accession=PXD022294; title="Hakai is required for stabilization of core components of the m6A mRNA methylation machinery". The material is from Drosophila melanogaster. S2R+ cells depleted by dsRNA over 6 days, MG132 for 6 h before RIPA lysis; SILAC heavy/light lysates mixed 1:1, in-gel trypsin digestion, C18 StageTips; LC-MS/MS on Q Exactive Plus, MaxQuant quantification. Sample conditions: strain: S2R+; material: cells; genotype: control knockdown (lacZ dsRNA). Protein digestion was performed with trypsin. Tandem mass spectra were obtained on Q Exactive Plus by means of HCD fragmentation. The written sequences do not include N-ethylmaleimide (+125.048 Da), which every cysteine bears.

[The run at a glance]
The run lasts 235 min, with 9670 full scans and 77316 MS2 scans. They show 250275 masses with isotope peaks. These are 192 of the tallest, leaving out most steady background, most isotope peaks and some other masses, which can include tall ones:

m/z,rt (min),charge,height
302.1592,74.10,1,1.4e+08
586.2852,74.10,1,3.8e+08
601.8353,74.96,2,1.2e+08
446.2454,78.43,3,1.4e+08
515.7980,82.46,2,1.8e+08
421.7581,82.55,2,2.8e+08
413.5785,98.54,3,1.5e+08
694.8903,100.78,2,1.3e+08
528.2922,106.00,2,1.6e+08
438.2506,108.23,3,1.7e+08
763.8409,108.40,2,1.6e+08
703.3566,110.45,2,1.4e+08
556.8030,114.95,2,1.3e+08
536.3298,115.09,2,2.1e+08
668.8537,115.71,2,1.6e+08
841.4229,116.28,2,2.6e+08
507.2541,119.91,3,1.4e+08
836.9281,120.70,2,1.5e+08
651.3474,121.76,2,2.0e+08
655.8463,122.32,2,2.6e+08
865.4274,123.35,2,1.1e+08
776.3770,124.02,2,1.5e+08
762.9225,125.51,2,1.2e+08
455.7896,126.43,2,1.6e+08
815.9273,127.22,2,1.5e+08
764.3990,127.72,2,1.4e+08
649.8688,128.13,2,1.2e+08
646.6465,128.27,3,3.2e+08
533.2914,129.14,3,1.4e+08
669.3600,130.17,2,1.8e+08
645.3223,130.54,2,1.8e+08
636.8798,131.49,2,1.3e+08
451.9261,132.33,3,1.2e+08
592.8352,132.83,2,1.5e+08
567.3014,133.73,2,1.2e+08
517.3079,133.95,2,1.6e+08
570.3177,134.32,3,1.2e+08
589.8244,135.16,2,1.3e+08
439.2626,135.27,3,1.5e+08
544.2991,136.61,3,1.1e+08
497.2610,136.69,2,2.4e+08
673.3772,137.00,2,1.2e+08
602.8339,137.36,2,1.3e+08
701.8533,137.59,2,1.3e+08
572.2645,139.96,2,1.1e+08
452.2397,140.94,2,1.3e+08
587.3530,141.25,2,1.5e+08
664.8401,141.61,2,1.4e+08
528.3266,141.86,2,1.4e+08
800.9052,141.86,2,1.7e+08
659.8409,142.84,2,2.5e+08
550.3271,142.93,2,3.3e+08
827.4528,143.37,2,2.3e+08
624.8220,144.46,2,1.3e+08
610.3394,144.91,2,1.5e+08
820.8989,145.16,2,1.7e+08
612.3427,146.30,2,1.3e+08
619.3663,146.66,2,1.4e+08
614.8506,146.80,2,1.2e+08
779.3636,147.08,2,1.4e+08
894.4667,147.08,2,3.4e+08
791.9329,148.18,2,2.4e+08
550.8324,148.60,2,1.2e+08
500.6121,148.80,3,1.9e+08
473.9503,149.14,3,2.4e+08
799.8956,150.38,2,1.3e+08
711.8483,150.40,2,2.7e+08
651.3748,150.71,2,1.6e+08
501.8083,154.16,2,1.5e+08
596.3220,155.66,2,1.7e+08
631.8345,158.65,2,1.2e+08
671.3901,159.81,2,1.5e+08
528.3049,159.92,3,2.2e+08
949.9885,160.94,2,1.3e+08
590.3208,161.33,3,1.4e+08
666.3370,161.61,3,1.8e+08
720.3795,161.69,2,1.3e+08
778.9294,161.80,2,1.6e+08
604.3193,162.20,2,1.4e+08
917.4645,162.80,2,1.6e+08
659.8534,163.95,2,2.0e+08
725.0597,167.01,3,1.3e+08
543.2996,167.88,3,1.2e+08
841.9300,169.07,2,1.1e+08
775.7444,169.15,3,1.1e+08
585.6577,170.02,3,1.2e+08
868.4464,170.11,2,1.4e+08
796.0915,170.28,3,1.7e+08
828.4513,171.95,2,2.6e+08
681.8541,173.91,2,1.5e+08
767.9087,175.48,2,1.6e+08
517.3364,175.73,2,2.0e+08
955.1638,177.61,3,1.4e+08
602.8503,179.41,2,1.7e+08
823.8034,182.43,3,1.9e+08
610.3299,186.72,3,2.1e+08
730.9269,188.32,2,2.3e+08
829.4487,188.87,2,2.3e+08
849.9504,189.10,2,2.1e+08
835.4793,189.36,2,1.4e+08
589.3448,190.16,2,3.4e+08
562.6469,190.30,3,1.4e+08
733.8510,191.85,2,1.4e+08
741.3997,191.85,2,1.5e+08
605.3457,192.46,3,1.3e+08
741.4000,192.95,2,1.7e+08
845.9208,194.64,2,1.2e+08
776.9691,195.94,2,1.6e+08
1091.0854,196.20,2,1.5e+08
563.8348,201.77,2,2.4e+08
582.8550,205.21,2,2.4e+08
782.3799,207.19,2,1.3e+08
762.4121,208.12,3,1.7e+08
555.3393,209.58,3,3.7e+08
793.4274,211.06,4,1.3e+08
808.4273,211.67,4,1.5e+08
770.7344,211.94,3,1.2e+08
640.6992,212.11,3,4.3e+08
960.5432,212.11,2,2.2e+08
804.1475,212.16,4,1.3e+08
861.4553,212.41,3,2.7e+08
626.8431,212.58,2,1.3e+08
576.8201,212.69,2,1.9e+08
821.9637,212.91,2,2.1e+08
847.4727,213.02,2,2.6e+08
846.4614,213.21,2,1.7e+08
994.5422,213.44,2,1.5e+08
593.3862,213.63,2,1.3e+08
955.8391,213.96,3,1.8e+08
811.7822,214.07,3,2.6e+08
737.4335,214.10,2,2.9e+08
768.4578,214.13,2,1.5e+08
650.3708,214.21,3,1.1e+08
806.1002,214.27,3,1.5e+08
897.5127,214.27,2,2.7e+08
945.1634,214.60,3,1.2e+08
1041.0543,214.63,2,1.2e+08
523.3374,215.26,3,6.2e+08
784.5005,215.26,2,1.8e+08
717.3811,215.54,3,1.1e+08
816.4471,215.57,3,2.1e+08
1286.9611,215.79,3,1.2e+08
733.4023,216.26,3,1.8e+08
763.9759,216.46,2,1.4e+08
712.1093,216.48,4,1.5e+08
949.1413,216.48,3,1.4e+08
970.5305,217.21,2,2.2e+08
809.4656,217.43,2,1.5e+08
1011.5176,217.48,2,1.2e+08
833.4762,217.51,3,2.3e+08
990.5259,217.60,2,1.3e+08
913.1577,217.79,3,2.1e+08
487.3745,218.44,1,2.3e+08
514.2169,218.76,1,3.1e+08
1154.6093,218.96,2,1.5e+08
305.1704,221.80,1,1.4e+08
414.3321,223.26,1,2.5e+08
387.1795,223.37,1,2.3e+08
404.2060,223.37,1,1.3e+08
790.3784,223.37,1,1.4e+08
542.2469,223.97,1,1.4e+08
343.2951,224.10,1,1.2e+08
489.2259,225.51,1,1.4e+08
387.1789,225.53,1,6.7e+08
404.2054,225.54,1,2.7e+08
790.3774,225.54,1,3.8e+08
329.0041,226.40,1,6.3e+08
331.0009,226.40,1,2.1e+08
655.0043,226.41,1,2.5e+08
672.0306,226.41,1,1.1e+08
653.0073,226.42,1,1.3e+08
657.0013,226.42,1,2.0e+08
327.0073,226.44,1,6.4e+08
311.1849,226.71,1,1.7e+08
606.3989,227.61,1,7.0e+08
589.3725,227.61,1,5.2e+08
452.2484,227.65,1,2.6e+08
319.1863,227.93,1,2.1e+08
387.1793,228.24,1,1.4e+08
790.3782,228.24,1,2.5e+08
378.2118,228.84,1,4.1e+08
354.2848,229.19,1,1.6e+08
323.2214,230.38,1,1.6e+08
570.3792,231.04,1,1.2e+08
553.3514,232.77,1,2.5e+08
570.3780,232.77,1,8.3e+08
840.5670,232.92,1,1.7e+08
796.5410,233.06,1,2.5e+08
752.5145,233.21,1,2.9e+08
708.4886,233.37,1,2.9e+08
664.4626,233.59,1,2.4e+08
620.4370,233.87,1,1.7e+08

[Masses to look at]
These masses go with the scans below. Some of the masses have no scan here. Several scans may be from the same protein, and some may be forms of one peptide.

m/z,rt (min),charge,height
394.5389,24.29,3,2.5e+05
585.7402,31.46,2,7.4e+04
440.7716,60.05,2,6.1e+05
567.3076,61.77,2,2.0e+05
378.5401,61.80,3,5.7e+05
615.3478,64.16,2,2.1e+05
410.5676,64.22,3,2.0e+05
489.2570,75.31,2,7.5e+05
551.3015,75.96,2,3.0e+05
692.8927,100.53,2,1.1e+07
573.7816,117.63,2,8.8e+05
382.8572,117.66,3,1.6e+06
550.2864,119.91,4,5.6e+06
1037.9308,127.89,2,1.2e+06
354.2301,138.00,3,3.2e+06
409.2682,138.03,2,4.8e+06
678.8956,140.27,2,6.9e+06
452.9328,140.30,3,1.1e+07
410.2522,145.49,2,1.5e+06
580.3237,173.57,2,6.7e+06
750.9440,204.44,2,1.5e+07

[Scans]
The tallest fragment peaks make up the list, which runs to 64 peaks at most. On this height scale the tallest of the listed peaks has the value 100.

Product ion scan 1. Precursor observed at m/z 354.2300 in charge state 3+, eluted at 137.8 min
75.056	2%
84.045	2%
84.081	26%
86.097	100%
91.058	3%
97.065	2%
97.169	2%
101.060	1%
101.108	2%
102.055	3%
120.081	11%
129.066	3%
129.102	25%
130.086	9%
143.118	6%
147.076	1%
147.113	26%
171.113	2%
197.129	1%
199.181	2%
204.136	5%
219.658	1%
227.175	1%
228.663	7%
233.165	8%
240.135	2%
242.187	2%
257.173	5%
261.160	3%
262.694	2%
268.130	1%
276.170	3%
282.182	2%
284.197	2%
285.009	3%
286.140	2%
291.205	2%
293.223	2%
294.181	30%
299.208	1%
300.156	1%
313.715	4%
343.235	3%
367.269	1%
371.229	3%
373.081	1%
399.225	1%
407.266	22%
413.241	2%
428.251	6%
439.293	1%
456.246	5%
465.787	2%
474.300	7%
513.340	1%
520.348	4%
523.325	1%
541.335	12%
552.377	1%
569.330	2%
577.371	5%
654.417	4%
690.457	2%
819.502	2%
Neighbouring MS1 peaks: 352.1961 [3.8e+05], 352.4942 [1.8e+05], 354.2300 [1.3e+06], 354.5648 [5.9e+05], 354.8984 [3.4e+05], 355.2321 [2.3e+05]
Leading candidate: LKELGLLFK, probability 99%
Matched peaks: {"86.097": "imm. L/I", "294.181": "y2+", "147.113": "y1+", "84.081": "imm. K-NH3", "129.102": "y1-H2O+", "407.266": "y3+", "541.335": "b5+", "120.081": "imm. F", "130.086": "y1-NH3+", "233.165": "int. LF-CO", "474.300": "y8++", "143.118": "int. LG-CO", "428.251": "int. KELG", "204.136": "y3++", "577.371": "y5+", "520.348": "y4+", "654.417": "b6+", "276.170": "y2-H2O+", "261.160": "int. LF", "371.229": "b3+", "102.055": "imm. E", "343.235": "a3+", "242.187": "b2+", "199.181": "int. LL-CO", "465.787": "y8-NH3++", "819.502": "y7+", "284.197": "int. LGL", "690.457": "y6+", "171.113": "int. LG", "84.045": "imm. E-H2O", "101.108": "imm. K", "413.241": "int. ELGL", "523.325": "b5-H2O+", "300.156": "int. ELG", "227.175": "int. LL", "513.340": "a5+"}

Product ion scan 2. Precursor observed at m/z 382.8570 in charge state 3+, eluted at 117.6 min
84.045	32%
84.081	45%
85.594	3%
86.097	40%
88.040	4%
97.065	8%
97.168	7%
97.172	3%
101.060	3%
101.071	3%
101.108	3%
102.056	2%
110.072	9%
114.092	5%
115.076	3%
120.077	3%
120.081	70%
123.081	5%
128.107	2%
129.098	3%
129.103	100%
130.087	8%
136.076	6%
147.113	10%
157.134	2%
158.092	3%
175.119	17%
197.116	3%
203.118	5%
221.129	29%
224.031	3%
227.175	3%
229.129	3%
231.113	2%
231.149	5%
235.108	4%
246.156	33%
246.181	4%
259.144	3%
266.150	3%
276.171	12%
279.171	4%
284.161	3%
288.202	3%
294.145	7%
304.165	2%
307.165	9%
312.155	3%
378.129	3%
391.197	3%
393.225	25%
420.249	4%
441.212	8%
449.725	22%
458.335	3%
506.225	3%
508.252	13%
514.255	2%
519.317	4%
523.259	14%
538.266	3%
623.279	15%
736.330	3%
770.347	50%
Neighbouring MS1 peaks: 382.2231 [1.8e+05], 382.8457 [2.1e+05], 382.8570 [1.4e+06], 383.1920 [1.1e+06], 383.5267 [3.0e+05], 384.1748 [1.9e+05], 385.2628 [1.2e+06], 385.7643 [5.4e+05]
Leading candidate: TFKFDDFAR, probability 99%
Matched peaks: {"120.081": "imm. F", "770.347": "y6+", "84.081": "imm. K-NH3", "246.156": "y2+", "221.129": "a2+", "393.225": "y3+", "449.725": "y7++", "175.119": "y1+", "623.279": "y5+", "523.259": "y8++", "508.252": "y4+", "276.171": "int. FK", "441.212": "y7-NH3++", "88.040": "imm. D", "506.225": "int. KFDD", "158.092": "y1-NH3+", "197.116": "y3++", "378.129": "int. FDD", "229.129": "y2-NH3+", "391.197": "int. KFD", "538.266": "int. FKFD", "736.330": "b6-H2O+", "101.108": "imm. K", "514.255": "y8-H2O++", "231.113": "b2-H2O+"}

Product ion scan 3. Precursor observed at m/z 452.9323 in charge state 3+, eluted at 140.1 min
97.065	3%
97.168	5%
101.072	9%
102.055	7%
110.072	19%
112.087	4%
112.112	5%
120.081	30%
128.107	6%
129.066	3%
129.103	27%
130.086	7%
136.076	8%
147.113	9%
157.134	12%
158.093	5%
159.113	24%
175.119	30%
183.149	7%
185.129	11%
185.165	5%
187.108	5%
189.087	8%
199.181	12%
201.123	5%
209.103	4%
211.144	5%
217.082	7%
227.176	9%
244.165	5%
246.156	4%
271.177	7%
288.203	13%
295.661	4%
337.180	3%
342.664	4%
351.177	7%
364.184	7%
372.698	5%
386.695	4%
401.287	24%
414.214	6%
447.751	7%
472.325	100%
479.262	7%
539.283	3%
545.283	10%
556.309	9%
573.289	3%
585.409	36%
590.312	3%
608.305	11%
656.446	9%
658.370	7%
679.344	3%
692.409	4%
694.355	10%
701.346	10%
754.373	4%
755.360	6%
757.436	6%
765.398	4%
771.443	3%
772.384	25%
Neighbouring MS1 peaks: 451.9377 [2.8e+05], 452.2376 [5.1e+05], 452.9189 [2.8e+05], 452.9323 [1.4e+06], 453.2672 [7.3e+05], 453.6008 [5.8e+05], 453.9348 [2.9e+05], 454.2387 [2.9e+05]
Leading candidate: SEKLDQAIALLR, probability 99%
Matched peaks: {"472.325": "y4+", "585.409": "y5+", "175.119": "y1+", "772.384": "b7+", "401.287": "y3+", "288.203": "y2+", "157.134": "int. AI-CO", "199.181": "int. LL-CO", "185.129": "int. AI", "701.346": "b6+", "101.072": "imm. Q", "227.176": "int. LL", "656.446": "y6+", "189.087": "a2+", "102.055": "imm. E", "217.082": "b2+", "271.177": "y2-NH3+", "351.177": "b6++", "755.360": "b7-NH3+", "158.093": "y1-NH3+", "386.695": "b7++", "342.664": "b6-NH3++", "754.373": "b7-H2O+", "112.087": "imm. R-NH3", "573.289": "b5+"}

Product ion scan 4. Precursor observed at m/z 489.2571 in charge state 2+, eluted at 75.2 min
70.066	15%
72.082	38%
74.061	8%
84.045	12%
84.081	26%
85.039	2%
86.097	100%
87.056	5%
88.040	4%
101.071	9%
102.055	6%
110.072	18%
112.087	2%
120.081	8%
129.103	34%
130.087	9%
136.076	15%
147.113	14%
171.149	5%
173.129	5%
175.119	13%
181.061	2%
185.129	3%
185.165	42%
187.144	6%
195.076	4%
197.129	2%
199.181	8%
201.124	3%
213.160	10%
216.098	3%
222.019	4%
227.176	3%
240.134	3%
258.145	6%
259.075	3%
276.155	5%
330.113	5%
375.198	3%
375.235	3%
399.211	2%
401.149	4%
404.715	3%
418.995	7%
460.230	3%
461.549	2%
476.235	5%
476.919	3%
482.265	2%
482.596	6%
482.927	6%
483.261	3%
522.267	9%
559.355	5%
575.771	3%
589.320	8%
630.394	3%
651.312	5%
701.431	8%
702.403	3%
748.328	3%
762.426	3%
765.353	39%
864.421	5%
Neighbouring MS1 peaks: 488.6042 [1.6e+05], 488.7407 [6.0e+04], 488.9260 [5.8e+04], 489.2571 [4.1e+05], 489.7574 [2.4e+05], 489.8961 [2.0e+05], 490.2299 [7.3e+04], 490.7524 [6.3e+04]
Leading candidate: LVNEFAER, probability 99%
Matched peaks: {"86.097": "imm. L/I", "185.165": "a2+", "765.353": "y6+", "72.082": "imm. V", "175.119": "y1+", "84.045": "imm. E-H2O", "213.160": "b2+", "522.267": "y4+", "120.081": "imm. F", "102.055": "imm. E", "651.312": "y5+", "87.056": "imm. N", "864.421": "y7+", "375.198": "y3+", "748.328": "y6-NH3+", "112.087": "imm. R-NH3"}

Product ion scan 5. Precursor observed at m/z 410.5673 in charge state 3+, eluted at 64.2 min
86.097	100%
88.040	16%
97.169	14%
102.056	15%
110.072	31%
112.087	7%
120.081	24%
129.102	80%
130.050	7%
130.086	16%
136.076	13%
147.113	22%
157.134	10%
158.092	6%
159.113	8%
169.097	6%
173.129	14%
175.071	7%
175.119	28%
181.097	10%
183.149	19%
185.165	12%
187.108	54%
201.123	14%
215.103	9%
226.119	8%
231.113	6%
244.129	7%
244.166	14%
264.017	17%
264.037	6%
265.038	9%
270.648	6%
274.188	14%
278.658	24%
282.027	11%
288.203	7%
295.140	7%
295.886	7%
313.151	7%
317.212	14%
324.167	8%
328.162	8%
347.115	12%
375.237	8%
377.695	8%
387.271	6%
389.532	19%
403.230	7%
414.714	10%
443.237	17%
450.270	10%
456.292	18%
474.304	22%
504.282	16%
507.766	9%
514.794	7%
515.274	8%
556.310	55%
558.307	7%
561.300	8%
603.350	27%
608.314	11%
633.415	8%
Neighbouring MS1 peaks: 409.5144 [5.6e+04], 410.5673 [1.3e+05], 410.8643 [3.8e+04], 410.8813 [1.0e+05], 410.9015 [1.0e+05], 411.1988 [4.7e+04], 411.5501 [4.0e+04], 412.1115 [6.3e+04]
Leading candidate: KFVEVAPTNPK, probability 99%
Matched peaks: {"129.102": "y1-H2O+", "556.310": "y5+", "603.350": "b5+", "120.081": "imm. F", "278.658": "y5++", "147.113": "y1+", "504.282": "b4+", "130.086": "y1-NH3+", "102.056": "imm. E", "244.166": "y2+", "375.237": "b3+", "313.151": "int. PTN", "295.140": "int. PTN-H2O", "244.129": "b4-NH3++"}

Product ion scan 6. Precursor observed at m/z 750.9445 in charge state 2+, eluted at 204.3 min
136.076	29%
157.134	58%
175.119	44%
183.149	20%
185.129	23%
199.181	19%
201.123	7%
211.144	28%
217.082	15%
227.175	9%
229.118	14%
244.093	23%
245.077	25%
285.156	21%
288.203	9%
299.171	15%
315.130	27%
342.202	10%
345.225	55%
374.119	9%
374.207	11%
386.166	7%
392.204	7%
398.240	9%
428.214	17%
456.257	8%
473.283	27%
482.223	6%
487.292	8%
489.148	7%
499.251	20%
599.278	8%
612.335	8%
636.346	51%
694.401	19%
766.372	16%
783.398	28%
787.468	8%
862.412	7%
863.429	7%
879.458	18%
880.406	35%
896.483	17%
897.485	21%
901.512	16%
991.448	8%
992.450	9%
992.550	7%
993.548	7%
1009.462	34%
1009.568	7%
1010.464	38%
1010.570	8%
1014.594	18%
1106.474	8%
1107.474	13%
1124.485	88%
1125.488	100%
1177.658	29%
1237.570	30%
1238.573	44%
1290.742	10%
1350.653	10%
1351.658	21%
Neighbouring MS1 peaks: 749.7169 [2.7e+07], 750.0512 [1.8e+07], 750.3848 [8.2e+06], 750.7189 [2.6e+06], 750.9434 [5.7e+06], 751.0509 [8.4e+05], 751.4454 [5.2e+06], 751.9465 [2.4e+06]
Leading candidate: IPIYLNSADLILR, probability 99%
Matched peaks: {"175.119": "y1+", "136.076": "imm. Y", "1177.658": "y10+", "211.144": "b2+", "183.149": "a2+", "694.401": "y12++", "1014.594": "y9+", "901.512": "y8+", "1290.742": "y11+", "288.203": "y2+", "487.292": "b4+", "787.468": "y7+"}
Further peaks fit a co-eluting peptide: AINEALNGLLIDEEDYQGLR/3 at m/z 749.38, with b2+ 185.129, b3+ 299.171, y3+ 345.225, b4+ 428.214, y4+ 473.283, b5+ 499.251, b6+ 612.335, y5+ 636.346, b8+ 783.398, b9+ 896.483, y8+ 1009.462, b10+ 1009.568, y9+ 1124.485, y10+ 1237.570, y11+ 1350.653

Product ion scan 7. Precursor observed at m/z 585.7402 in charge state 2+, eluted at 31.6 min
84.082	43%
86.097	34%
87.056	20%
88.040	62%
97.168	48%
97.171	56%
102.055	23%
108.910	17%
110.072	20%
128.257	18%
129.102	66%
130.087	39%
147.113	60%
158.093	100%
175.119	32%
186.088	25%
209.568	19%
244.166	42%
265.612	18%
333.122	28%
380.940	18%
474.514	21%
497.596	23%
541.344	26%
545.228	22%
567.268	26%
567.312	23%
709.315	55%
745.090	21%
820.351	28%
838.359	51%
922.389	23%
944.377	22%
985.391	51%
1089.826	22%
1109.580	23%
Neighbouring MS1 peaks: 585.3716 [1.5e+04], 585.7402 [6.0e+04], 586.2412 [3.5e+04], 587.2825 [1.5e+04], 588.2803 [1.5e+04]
Leading candidate: NAM[+15.9949]EDGDFQK, probability 85%
Matched peaks: {"158.093": "a2+", "129.102": "y1-H2O+", "88.040": "imm. D", "147.113": "y1+", "709.315": "y6+", "985.391": "y8+", "838.359": "y7+", "84.082": "imm. K-NH3", "130.087": "y1-NH3+", "820.351": "y7-H2O+", "333.122": "b3+", "186.088": "b2+", "102.055": "imm. E", "87.056": "a1+"}

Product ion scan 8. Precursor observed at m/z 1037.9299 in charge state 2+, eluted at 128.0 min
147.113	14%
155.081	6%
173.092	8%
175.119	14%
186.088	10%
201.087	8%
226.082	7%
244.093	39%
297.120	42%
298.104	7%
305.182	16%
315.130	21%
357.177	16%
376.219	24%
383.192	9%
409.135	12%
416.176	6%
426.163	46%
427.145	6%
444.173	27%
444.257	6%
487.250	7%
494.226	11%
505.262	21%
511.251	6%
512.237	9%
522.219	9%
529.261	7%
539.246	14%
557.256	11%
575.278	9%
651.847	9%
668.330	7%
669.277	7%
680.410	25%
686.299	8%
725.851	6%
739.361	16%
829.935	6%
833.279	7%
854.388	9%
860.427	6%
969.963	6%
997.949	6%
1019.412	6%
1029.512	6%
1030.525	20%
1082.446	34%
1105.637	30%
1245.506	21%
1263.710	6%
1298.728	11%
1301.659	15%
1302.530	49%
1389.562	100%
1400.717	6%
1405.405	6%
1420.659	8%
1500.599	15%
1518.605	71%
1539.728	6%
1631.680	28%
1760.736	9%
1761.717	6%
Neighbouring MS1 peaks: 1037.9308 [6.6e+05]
Leading candidate: EANELESGYCDAYEAGTK, probability 99%
Matched peaks: {"1389.562": "y12+", "1518.605": "y13+", "1302.530": "y11+", "426.163": "b4-H2O+", "297.120": "b3-H2O+", "244.093": "int. NE", "1082.446": "y9+", "1631.680": "y14+", "444.173": "b4+", "376.219": "y4+", "505.262": "y5+", "1245.506": "y10+", "315.130": "b3+", "357.177": "int. NEL", "305.182": "y3+", "739.361": "y7+", "1500.599": "y13-H2O+", "539.246": "b5-H2O+", "147.113": "y1+", "557.256": "b5+", "186.088": "int. AN", "854.388": "y8+", "1760.736": "y15+", "686.299": "b6+", "173.092": "a2+", "201.087": "b2+", "226.082": "int. NE-H2O", "529.261": "a5+", "487.250": "y5-H2O+", "669.277": "b6-NH3+", "668.330": "y6+", "298.104": "b3-NH3+", "427.145": "b4-NH3+", "416.176": "a4+"}

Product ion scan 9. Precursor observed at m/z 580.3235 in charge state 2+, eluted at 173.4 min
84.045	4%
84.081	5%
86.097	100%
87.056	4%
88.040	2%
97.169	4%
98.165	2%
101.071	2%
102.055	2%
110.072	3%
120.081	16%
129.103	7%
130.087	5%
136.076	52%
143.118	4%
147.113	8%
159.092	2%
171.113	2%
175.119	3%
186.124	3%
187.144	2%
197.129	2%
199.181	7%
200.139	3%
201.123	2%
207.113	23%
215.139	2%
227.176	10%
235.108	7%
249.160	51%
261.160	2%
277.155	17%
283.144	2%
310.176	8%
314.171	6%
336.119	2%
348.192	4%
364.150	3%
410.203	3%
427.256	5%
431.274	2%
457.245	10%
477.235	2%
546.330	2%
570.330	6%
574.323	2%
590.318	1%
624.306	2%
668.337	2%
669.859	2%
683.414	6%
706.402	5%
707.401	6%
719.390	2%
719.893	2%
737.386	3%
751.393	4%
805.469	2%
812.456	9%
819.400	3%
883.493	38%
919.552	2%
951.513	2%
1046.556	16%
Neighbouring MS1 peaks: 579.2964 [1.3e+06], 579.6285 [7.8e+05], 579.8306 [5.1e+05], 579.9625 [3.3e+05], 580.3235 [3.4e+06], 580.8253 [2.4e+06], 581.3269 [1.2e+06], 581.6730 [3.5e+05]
Leading candidate: IYAELLFYK, probability 99%
Matched peaks: {"86.097": "imm. L/I", "136.076": "imm. Y", "249.160": "a2+", "883.493": "y7+", "207.113": "int. YA-CO", "277.155": "b2+", "120.081": "imm. F", "1046.556": "y8+", "227.176": "int. LL", "457.245": "y3+", "812.456": "y6+", "147.113": "y1+", "310.176": "y2+", "199.181": "int. LL-CO", "235.108": "int. YA", "129.103": "y1-H2O+", "570.330": "y4+", "683.414": "y5+", "314.171": "int. AEL", "427.256": "int. AELL", "84.081": "imm. K-NH3", "130.087": "y1-NH3+", "84.045": "imm. E-H2O", "348.192": "b3+", "364.150": "int. YAE", "261.160": "int. LF", "477.235": "b4+", "102.055": "imm. E", "590.318": "b5+"}

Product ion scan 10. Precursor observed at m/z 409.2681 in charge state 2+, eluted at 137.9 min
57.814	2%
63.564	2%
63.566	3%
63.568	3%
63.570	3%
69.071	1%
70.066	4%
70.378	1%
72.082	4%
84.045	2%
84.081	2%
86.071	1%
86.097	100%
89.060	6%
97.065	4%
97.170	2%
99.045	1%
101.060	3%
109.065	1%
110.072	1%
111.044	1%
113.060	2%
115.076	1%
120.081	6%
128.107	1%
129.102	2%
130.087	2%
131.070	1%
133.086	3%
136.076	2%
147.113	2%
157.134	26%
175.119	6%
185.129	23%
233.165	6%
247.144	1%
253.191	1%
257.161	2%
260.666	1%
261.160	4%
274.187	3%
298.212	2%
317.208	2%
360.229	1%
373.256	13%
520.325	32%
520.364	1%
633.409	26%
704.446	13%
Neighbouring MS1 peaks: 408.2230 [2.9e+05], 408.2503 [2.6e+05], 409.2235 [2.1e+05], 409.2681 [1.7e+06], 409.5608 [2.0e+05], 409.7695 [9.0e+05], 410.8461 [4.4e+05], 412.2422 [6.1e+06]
Leading candidate: LAIFVVR, probability 99%
Matched peaks: {"86.097": "imm. L/I", "520.325": "y4+", "633.409": "y5+", "157.134": "a2+", "185.129": "b2+", "373.256": "y3+", "704.446": "y6+", "233.165": "int. IF-CO", "175.119": "y1+", "120.081": "imm. F", "72.082": "imm. V", "261.160": "int. IF", "274.187": "y2+", "257.161": "y2-NH3+", "317.208": "y5++", "298.212": "b3+", "360.229": "int. IFV", "260.666": "y4++", "247.144": "int. FV"}

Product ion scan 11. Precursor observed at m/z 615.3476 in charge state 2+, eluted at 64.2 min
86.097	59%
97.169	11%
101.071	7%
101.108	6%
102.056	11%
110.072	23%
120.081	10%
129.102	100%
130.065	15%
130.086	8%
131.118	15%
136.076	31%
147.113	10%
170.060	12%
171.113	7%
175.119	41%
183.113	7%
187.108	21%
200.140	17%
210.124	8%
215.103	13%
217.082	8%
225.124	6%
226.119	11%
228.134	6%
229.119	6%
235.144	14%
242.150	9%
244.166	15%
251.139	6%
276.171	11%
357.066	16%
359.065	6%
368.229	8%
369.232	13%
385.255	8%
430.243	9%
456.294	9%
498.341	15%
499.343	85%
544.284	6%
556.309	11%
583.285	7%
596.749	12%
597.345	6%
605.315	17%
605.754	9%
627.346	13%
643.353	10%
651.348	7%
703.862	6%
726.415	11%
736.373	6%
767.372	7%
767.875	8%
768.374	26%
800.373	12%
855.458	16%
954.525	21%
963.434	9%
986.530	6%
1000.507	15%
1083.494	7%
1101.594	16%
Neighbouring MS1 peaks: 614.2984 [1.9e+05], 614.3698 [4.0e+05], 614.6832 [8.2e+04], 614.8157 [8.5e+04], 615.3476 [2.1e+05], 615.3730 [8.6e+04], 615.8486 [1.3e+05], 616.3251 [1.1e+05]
Same neutral mass as scan 5, at another charge and at about the same time. Shared peaks include scan 5's y1+, y2+ and y5+.
Leading candidate: KFVEVAPTNPK, probability 99%
Matched peaks: {"129.102": "y1-H2O+", "954.525": "y9+", "855.458": "y8+", "1101.594": "y10+", "244.166": "y2+", "627.346": "y6+", "276.171": "b2+", "726.415": "y7+", "556.309": "y5+", "102.056": "imm. E", "147.113": "y1+", "120.081": "imm. F", "130.086": "y1-NH3+", "101.108": "a1+", "986.530": "b9+"}

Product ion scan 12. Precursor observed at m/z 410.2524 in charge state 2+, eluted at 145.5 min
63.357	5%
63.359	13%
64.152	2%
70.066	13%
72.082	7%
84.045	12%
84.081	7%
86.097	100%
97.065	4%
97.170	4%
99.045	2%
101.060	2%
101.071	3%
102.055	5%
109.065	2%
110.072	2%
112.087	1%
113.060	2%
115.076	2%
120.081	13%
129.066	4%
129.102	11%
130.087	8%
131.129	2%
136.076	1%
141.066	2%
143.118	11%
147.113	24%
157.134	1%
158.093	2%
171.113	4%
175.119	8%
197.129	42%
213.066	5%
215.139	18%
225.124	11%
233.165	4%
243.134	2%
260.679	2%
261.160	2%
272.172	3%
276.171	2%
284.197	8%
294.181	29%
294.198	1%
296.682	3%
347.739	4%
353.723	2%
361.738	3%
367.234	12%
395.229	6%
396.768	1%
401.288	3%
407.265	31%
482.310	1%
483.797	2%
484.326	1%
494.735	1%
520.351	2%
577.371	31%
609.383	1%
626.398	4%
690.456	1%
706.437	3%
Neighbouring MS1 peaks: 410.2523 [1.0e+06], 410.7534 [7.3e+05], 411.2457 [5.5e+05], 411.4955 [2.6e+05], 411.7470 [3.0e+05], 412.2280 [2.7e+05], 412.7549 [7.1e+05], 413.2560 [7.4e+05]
Against scan 1, the neutral mass is about 241.18 Da lighter. Recurring here: that scan's y1+, y2+, y3+, y4+, y5+ and y6+.
Leading candidate: ELGLLFK, probability 99%
Matched peaks: {"86.097": "imm. L/I", "577.371": "y5+", "407.265": "y3+", "294.181": "y2+", "147.113": "y1+", "215.139": "a2+", "120.081": "imm. F", "84.045": "imm. E-H2O", "143.118": "int. LG-CO", "225.124": "b2-H2O+", "129.102": "y1-H2O+", "284.197": "int. LGL", "130.087": "y1-NH3+", "84.081": "imm. K-NH3", "395.229": "b4-H2O+", "102.055": "a1+", "171.113": "int. LG", "233.165": "int. LF-CO", "276.171": "y2-H2O+", "243.134": "b2+", "520.351": "y4+", "261.160": "int. LF", "260.679": "y4++", "690.456": "y6+"}

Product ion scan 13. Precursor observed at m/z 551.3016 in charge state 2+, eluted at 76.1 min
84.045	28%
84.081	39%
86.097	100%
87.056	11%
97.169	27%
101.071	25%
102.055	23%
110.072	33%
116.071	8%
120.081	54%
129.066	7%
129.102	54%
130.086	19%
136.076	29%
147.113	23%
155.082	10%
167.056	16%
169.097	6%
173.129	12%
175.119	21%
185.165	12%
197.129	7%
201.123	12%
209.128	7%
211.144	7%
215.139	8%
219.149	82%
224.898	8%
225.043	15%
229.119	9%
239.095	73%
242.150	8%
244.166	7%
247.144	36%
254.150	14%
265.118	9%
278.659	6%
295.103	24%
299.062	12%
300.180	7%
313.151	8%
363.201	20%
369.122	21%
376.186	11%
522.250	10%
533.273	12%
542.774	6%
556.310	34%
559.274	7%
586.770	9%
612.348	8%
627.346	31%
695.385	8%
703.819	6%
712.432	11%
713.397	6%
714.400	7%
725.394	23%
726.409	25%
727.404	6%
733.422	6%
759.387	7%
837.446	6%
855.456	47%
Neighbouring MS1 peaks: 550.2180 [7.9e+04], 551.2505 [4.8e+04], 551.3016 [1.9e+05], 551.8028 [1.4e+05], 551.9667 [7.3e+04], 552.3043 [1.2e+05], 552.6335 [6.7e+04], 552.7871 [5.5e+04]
Compared with scan 5, the neutral mass is about 128.09 Da lighter. The peaks in common include scan 5's y1+, y2+, y5+ and y5++. Shifted by that mass: scan 5's b3+ to 247.144 (b2+ here), b4+ to 376.186 (b3+ here).
Leading candidate: FVEVAPTNPK, probability 99%
Matched peaks: {"219.149": "a2+", "120.081": "imm. F", "129.102": "y1-H2O+", "855.456": "y8+", "84.081": "imm. K-NH3", "247.144": "b2+", "556.310": "y5+", "627.346": "y6+", "84.045": "imm. E-H2O", "726.409": "y7+", "102.055": "imm. E", "147.113": "y1+", "130.086": "y1-NH3+", "376.186": "b3+", "87.056": "imm. N", "313.151": "int. PTN", "244.166": "y2+", "837.446": "y8-H2O+", "278.659": "y5++"}

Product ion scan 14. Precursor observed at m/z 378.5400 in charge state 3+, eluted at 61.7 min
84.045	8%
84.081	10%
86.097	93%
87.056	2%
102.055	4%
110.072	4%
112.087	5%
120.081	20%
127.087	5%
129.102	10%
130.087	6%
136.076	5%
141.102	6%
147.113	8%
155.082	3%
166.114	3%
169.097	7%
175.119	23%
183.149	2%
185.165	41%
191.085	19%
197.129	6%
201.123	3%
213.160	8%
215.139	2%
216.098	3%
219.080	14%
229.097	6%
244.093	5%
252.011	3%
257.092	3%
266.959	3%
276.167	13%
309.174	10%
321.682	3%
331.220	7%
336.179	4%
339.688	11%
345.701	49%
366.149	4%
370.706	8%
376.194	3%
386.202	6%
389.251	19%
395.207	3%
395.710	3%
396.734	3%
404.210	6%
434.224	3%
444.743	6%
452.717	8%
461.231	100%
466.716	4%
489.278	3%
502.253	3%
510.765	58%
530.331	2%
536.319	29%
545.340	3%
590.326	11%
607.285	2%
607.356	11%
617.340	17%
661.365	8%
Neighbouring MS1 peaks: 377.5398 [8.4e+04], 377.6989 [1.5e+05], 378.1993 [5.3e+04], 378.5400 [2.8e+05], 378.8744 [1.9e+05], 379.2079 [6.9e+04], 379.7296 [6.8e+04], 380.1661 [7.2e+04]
Leading candidate: LVNEFAERR, probability 99%
Matched peaks: {"461.231": "y7++", "86.097": "imm. L/I", "510.765": "y8++", "185.165": "a2+", "175.119": "y1+", "120.081": "imm. F", "339.688": "y5++", "452.717": "y7-NH3++", "213.160": "b2+", "84.045": "imm. E-H2O", "331.220": "y2+", "404.210": "y6++", "244.093": "int. NE", "112.087": "imm. R-NH3", "102.055": "imm. E", "395.207": "y6-H2O++", "166.114": "y2++", "216.098": "int. NE-CO", "502.253": "y8-NH3++", "87.056": "imm. N"}

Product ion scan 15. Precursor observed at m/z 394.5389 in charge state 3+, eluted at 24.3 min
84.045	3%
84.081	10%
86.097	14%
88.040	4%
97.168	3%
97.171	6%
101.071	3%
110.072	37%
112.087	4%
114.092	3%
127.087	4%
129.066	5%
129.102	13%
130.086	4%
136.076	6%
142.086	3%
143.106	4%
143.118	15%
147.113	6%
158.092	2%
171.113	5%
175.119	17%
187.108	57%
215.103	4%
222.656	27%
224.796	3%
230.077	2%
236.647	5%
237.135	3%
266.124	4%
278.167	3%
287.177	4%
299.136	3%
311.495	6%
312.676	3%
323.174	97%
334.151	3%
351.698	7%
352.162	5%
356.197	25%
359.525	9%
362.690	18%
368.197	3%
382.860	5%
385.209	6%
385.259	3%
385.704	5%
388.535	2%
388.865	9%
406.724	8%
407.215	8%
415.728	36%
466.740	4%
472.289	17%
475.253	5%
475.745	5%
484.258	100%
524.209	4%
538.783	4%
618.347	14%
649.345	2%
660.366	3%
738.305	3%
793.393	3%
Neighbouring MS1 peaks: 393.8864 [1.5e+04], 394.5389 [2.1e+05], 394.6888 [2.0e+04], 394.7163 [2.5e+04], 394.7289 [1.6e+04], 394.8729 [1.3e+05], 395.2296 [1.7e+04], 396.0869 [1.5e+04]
Leading candidate: DVHQEELRR, probability 99%
Matched peaks: {"484.258": "y7++", "323.174": "y7+++", "187.108": "a2+", "110.072": "imm. H", "415.728": "y6++", "222.656": "y3++", "356.197": "y8+++", "175.119": "y1+", "86.097": "imm. L/I", "388.865": "precursor-NH3+++", "407.215": "y6-NH3++", "406.724": "y6-H2O++", "351.698": "y5++", "352.162": "b3+", "475.253": "y7-H2O++", "475.745": "y7-NH3++", "287.177": "y4++", "88.040": "a1+", "215.103": "b2+", "266.124": "int. HQ", "112.087": "imm. R-NH3", "524.209": "int. HQEE", "334.151": "b3-H2O+", "237.135": "int. VH", "84.045": "imm. E-H2O", "738.305": "b6+", "101.071": "imm. Q", "388.535": "precursor-H2O+++", "158.092": "y1-NH3+"}

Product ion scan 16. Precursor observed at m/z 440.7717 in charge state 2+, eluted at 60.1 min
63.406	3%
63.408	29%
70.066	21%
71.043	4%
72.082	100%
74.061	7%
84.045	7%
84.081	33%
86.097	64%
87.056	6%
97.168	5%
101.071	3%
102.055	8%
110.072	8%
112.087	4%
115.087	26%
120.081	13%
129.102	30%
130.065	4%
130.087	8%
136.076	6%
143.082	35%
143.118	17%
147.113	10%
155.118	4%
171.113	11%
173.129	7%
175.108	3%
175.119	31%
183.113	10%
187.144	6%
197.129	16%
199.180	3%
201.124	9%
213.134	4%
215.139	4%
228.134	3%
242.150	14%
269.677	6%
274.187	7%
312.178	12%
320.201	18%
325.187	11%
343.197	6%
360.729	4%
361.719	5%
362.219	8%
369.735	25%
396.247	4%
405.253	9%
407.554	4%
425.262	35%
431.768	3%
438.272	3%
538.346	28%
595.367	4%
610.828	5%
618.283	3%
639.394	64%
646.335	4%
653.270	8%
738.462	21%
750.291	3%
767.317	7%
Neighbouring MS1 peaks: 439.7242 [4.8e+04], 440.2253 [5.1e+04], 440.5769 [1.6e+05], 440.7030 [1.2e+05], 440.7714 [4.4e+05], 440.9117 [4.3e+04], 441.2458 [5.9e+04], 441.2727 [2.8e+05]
Leading candidate: AAVTILHR, probability 99%
Matched peaks: {"72.082": "imm. V", "86.097": "imm. L/I", "639.394": "y5+", "143.082": "b2+", "425.262": "y3+", "175.119": "y1+", "538.346": "y4+", "115.087": "a2+", "369.735": "y6++", "738.462": "y6+", "320.201": "y5++", "143.118": "int. AV-CO", "197.129": "int. TI-H2O", "242.150": "b3+", "312.178": "y2+", "325.187": "b4-H2O+", "171.113": "int. AV", "183.113": "int. VT-H2O", "201.124": "int. VT", "405.253": "y7++", "110.072": "imm. H", "173.129": "int. VT-CO", "74.061": "imm. T", "343.197": "b4+", "269.677": "y4++", "187.144": "int. TI-CO", "112.087": "imm. R-NH3", "215.139": "int. TI", "396.247": "y7-H2O++", "360.729": "y6-H2O++", "431.768": "precursor-H2O++", "438.272": "b5-H2O+"}

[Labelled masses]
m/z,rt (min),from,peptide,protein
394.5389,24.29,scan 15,DVHQEELRR,timeout
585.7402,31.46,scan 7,NAM[+15.9949]EDGDFQK,timeout
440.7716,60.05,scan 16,AAVTILHR,timeout
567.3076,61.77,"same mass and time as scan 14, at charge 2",LVNEFAERR,timeout
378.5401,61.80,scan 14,LVNEFAERR,timeout
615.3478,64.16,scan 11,KFVEVAPTNPK,timeout
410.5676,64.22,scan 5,KFVEVAPTNPK,timeout
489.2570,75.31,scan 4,LVNEFAER,timeout
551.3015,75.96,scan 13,FVEVAPTNPK,timeout
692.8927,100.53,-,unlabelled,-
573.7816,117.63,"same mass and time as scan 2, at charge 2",TFKFDDFAR,timeout
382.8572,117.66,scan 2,TFKFDDFAR,timeout
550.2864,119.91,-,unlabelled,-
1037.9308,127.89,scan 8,EANELESGYCDAYEAGTK,timeout
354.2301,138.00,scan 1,LKELGLLFK,timeout
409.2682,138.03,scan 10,LAIFVVR,timeout
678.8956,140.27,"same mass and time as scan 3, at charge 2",SEKLDQAIALLR,timeout
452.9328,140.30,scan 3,SEKLDQAIALLR,timeout
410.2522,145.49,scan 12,ELGLLFK,timeout
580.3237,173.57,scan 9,IYAELLFYK,timeout
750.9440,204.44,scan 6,IPIYLNSADLILR,timeout

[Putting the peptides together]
- Scans 1, 2, 3, 4, 5, 6, 7, 8, 9, 10, 11, 12, 13, 14, 15 and 16: 15 peptides of TIM2 protein (timeout, Q9NAX2). These scans cover residues 609-620, 696-704, 732-739, 768-803, 807-824, 874-882, 924-932, 1067-1076 and 1096-1108 of its 1384 residues.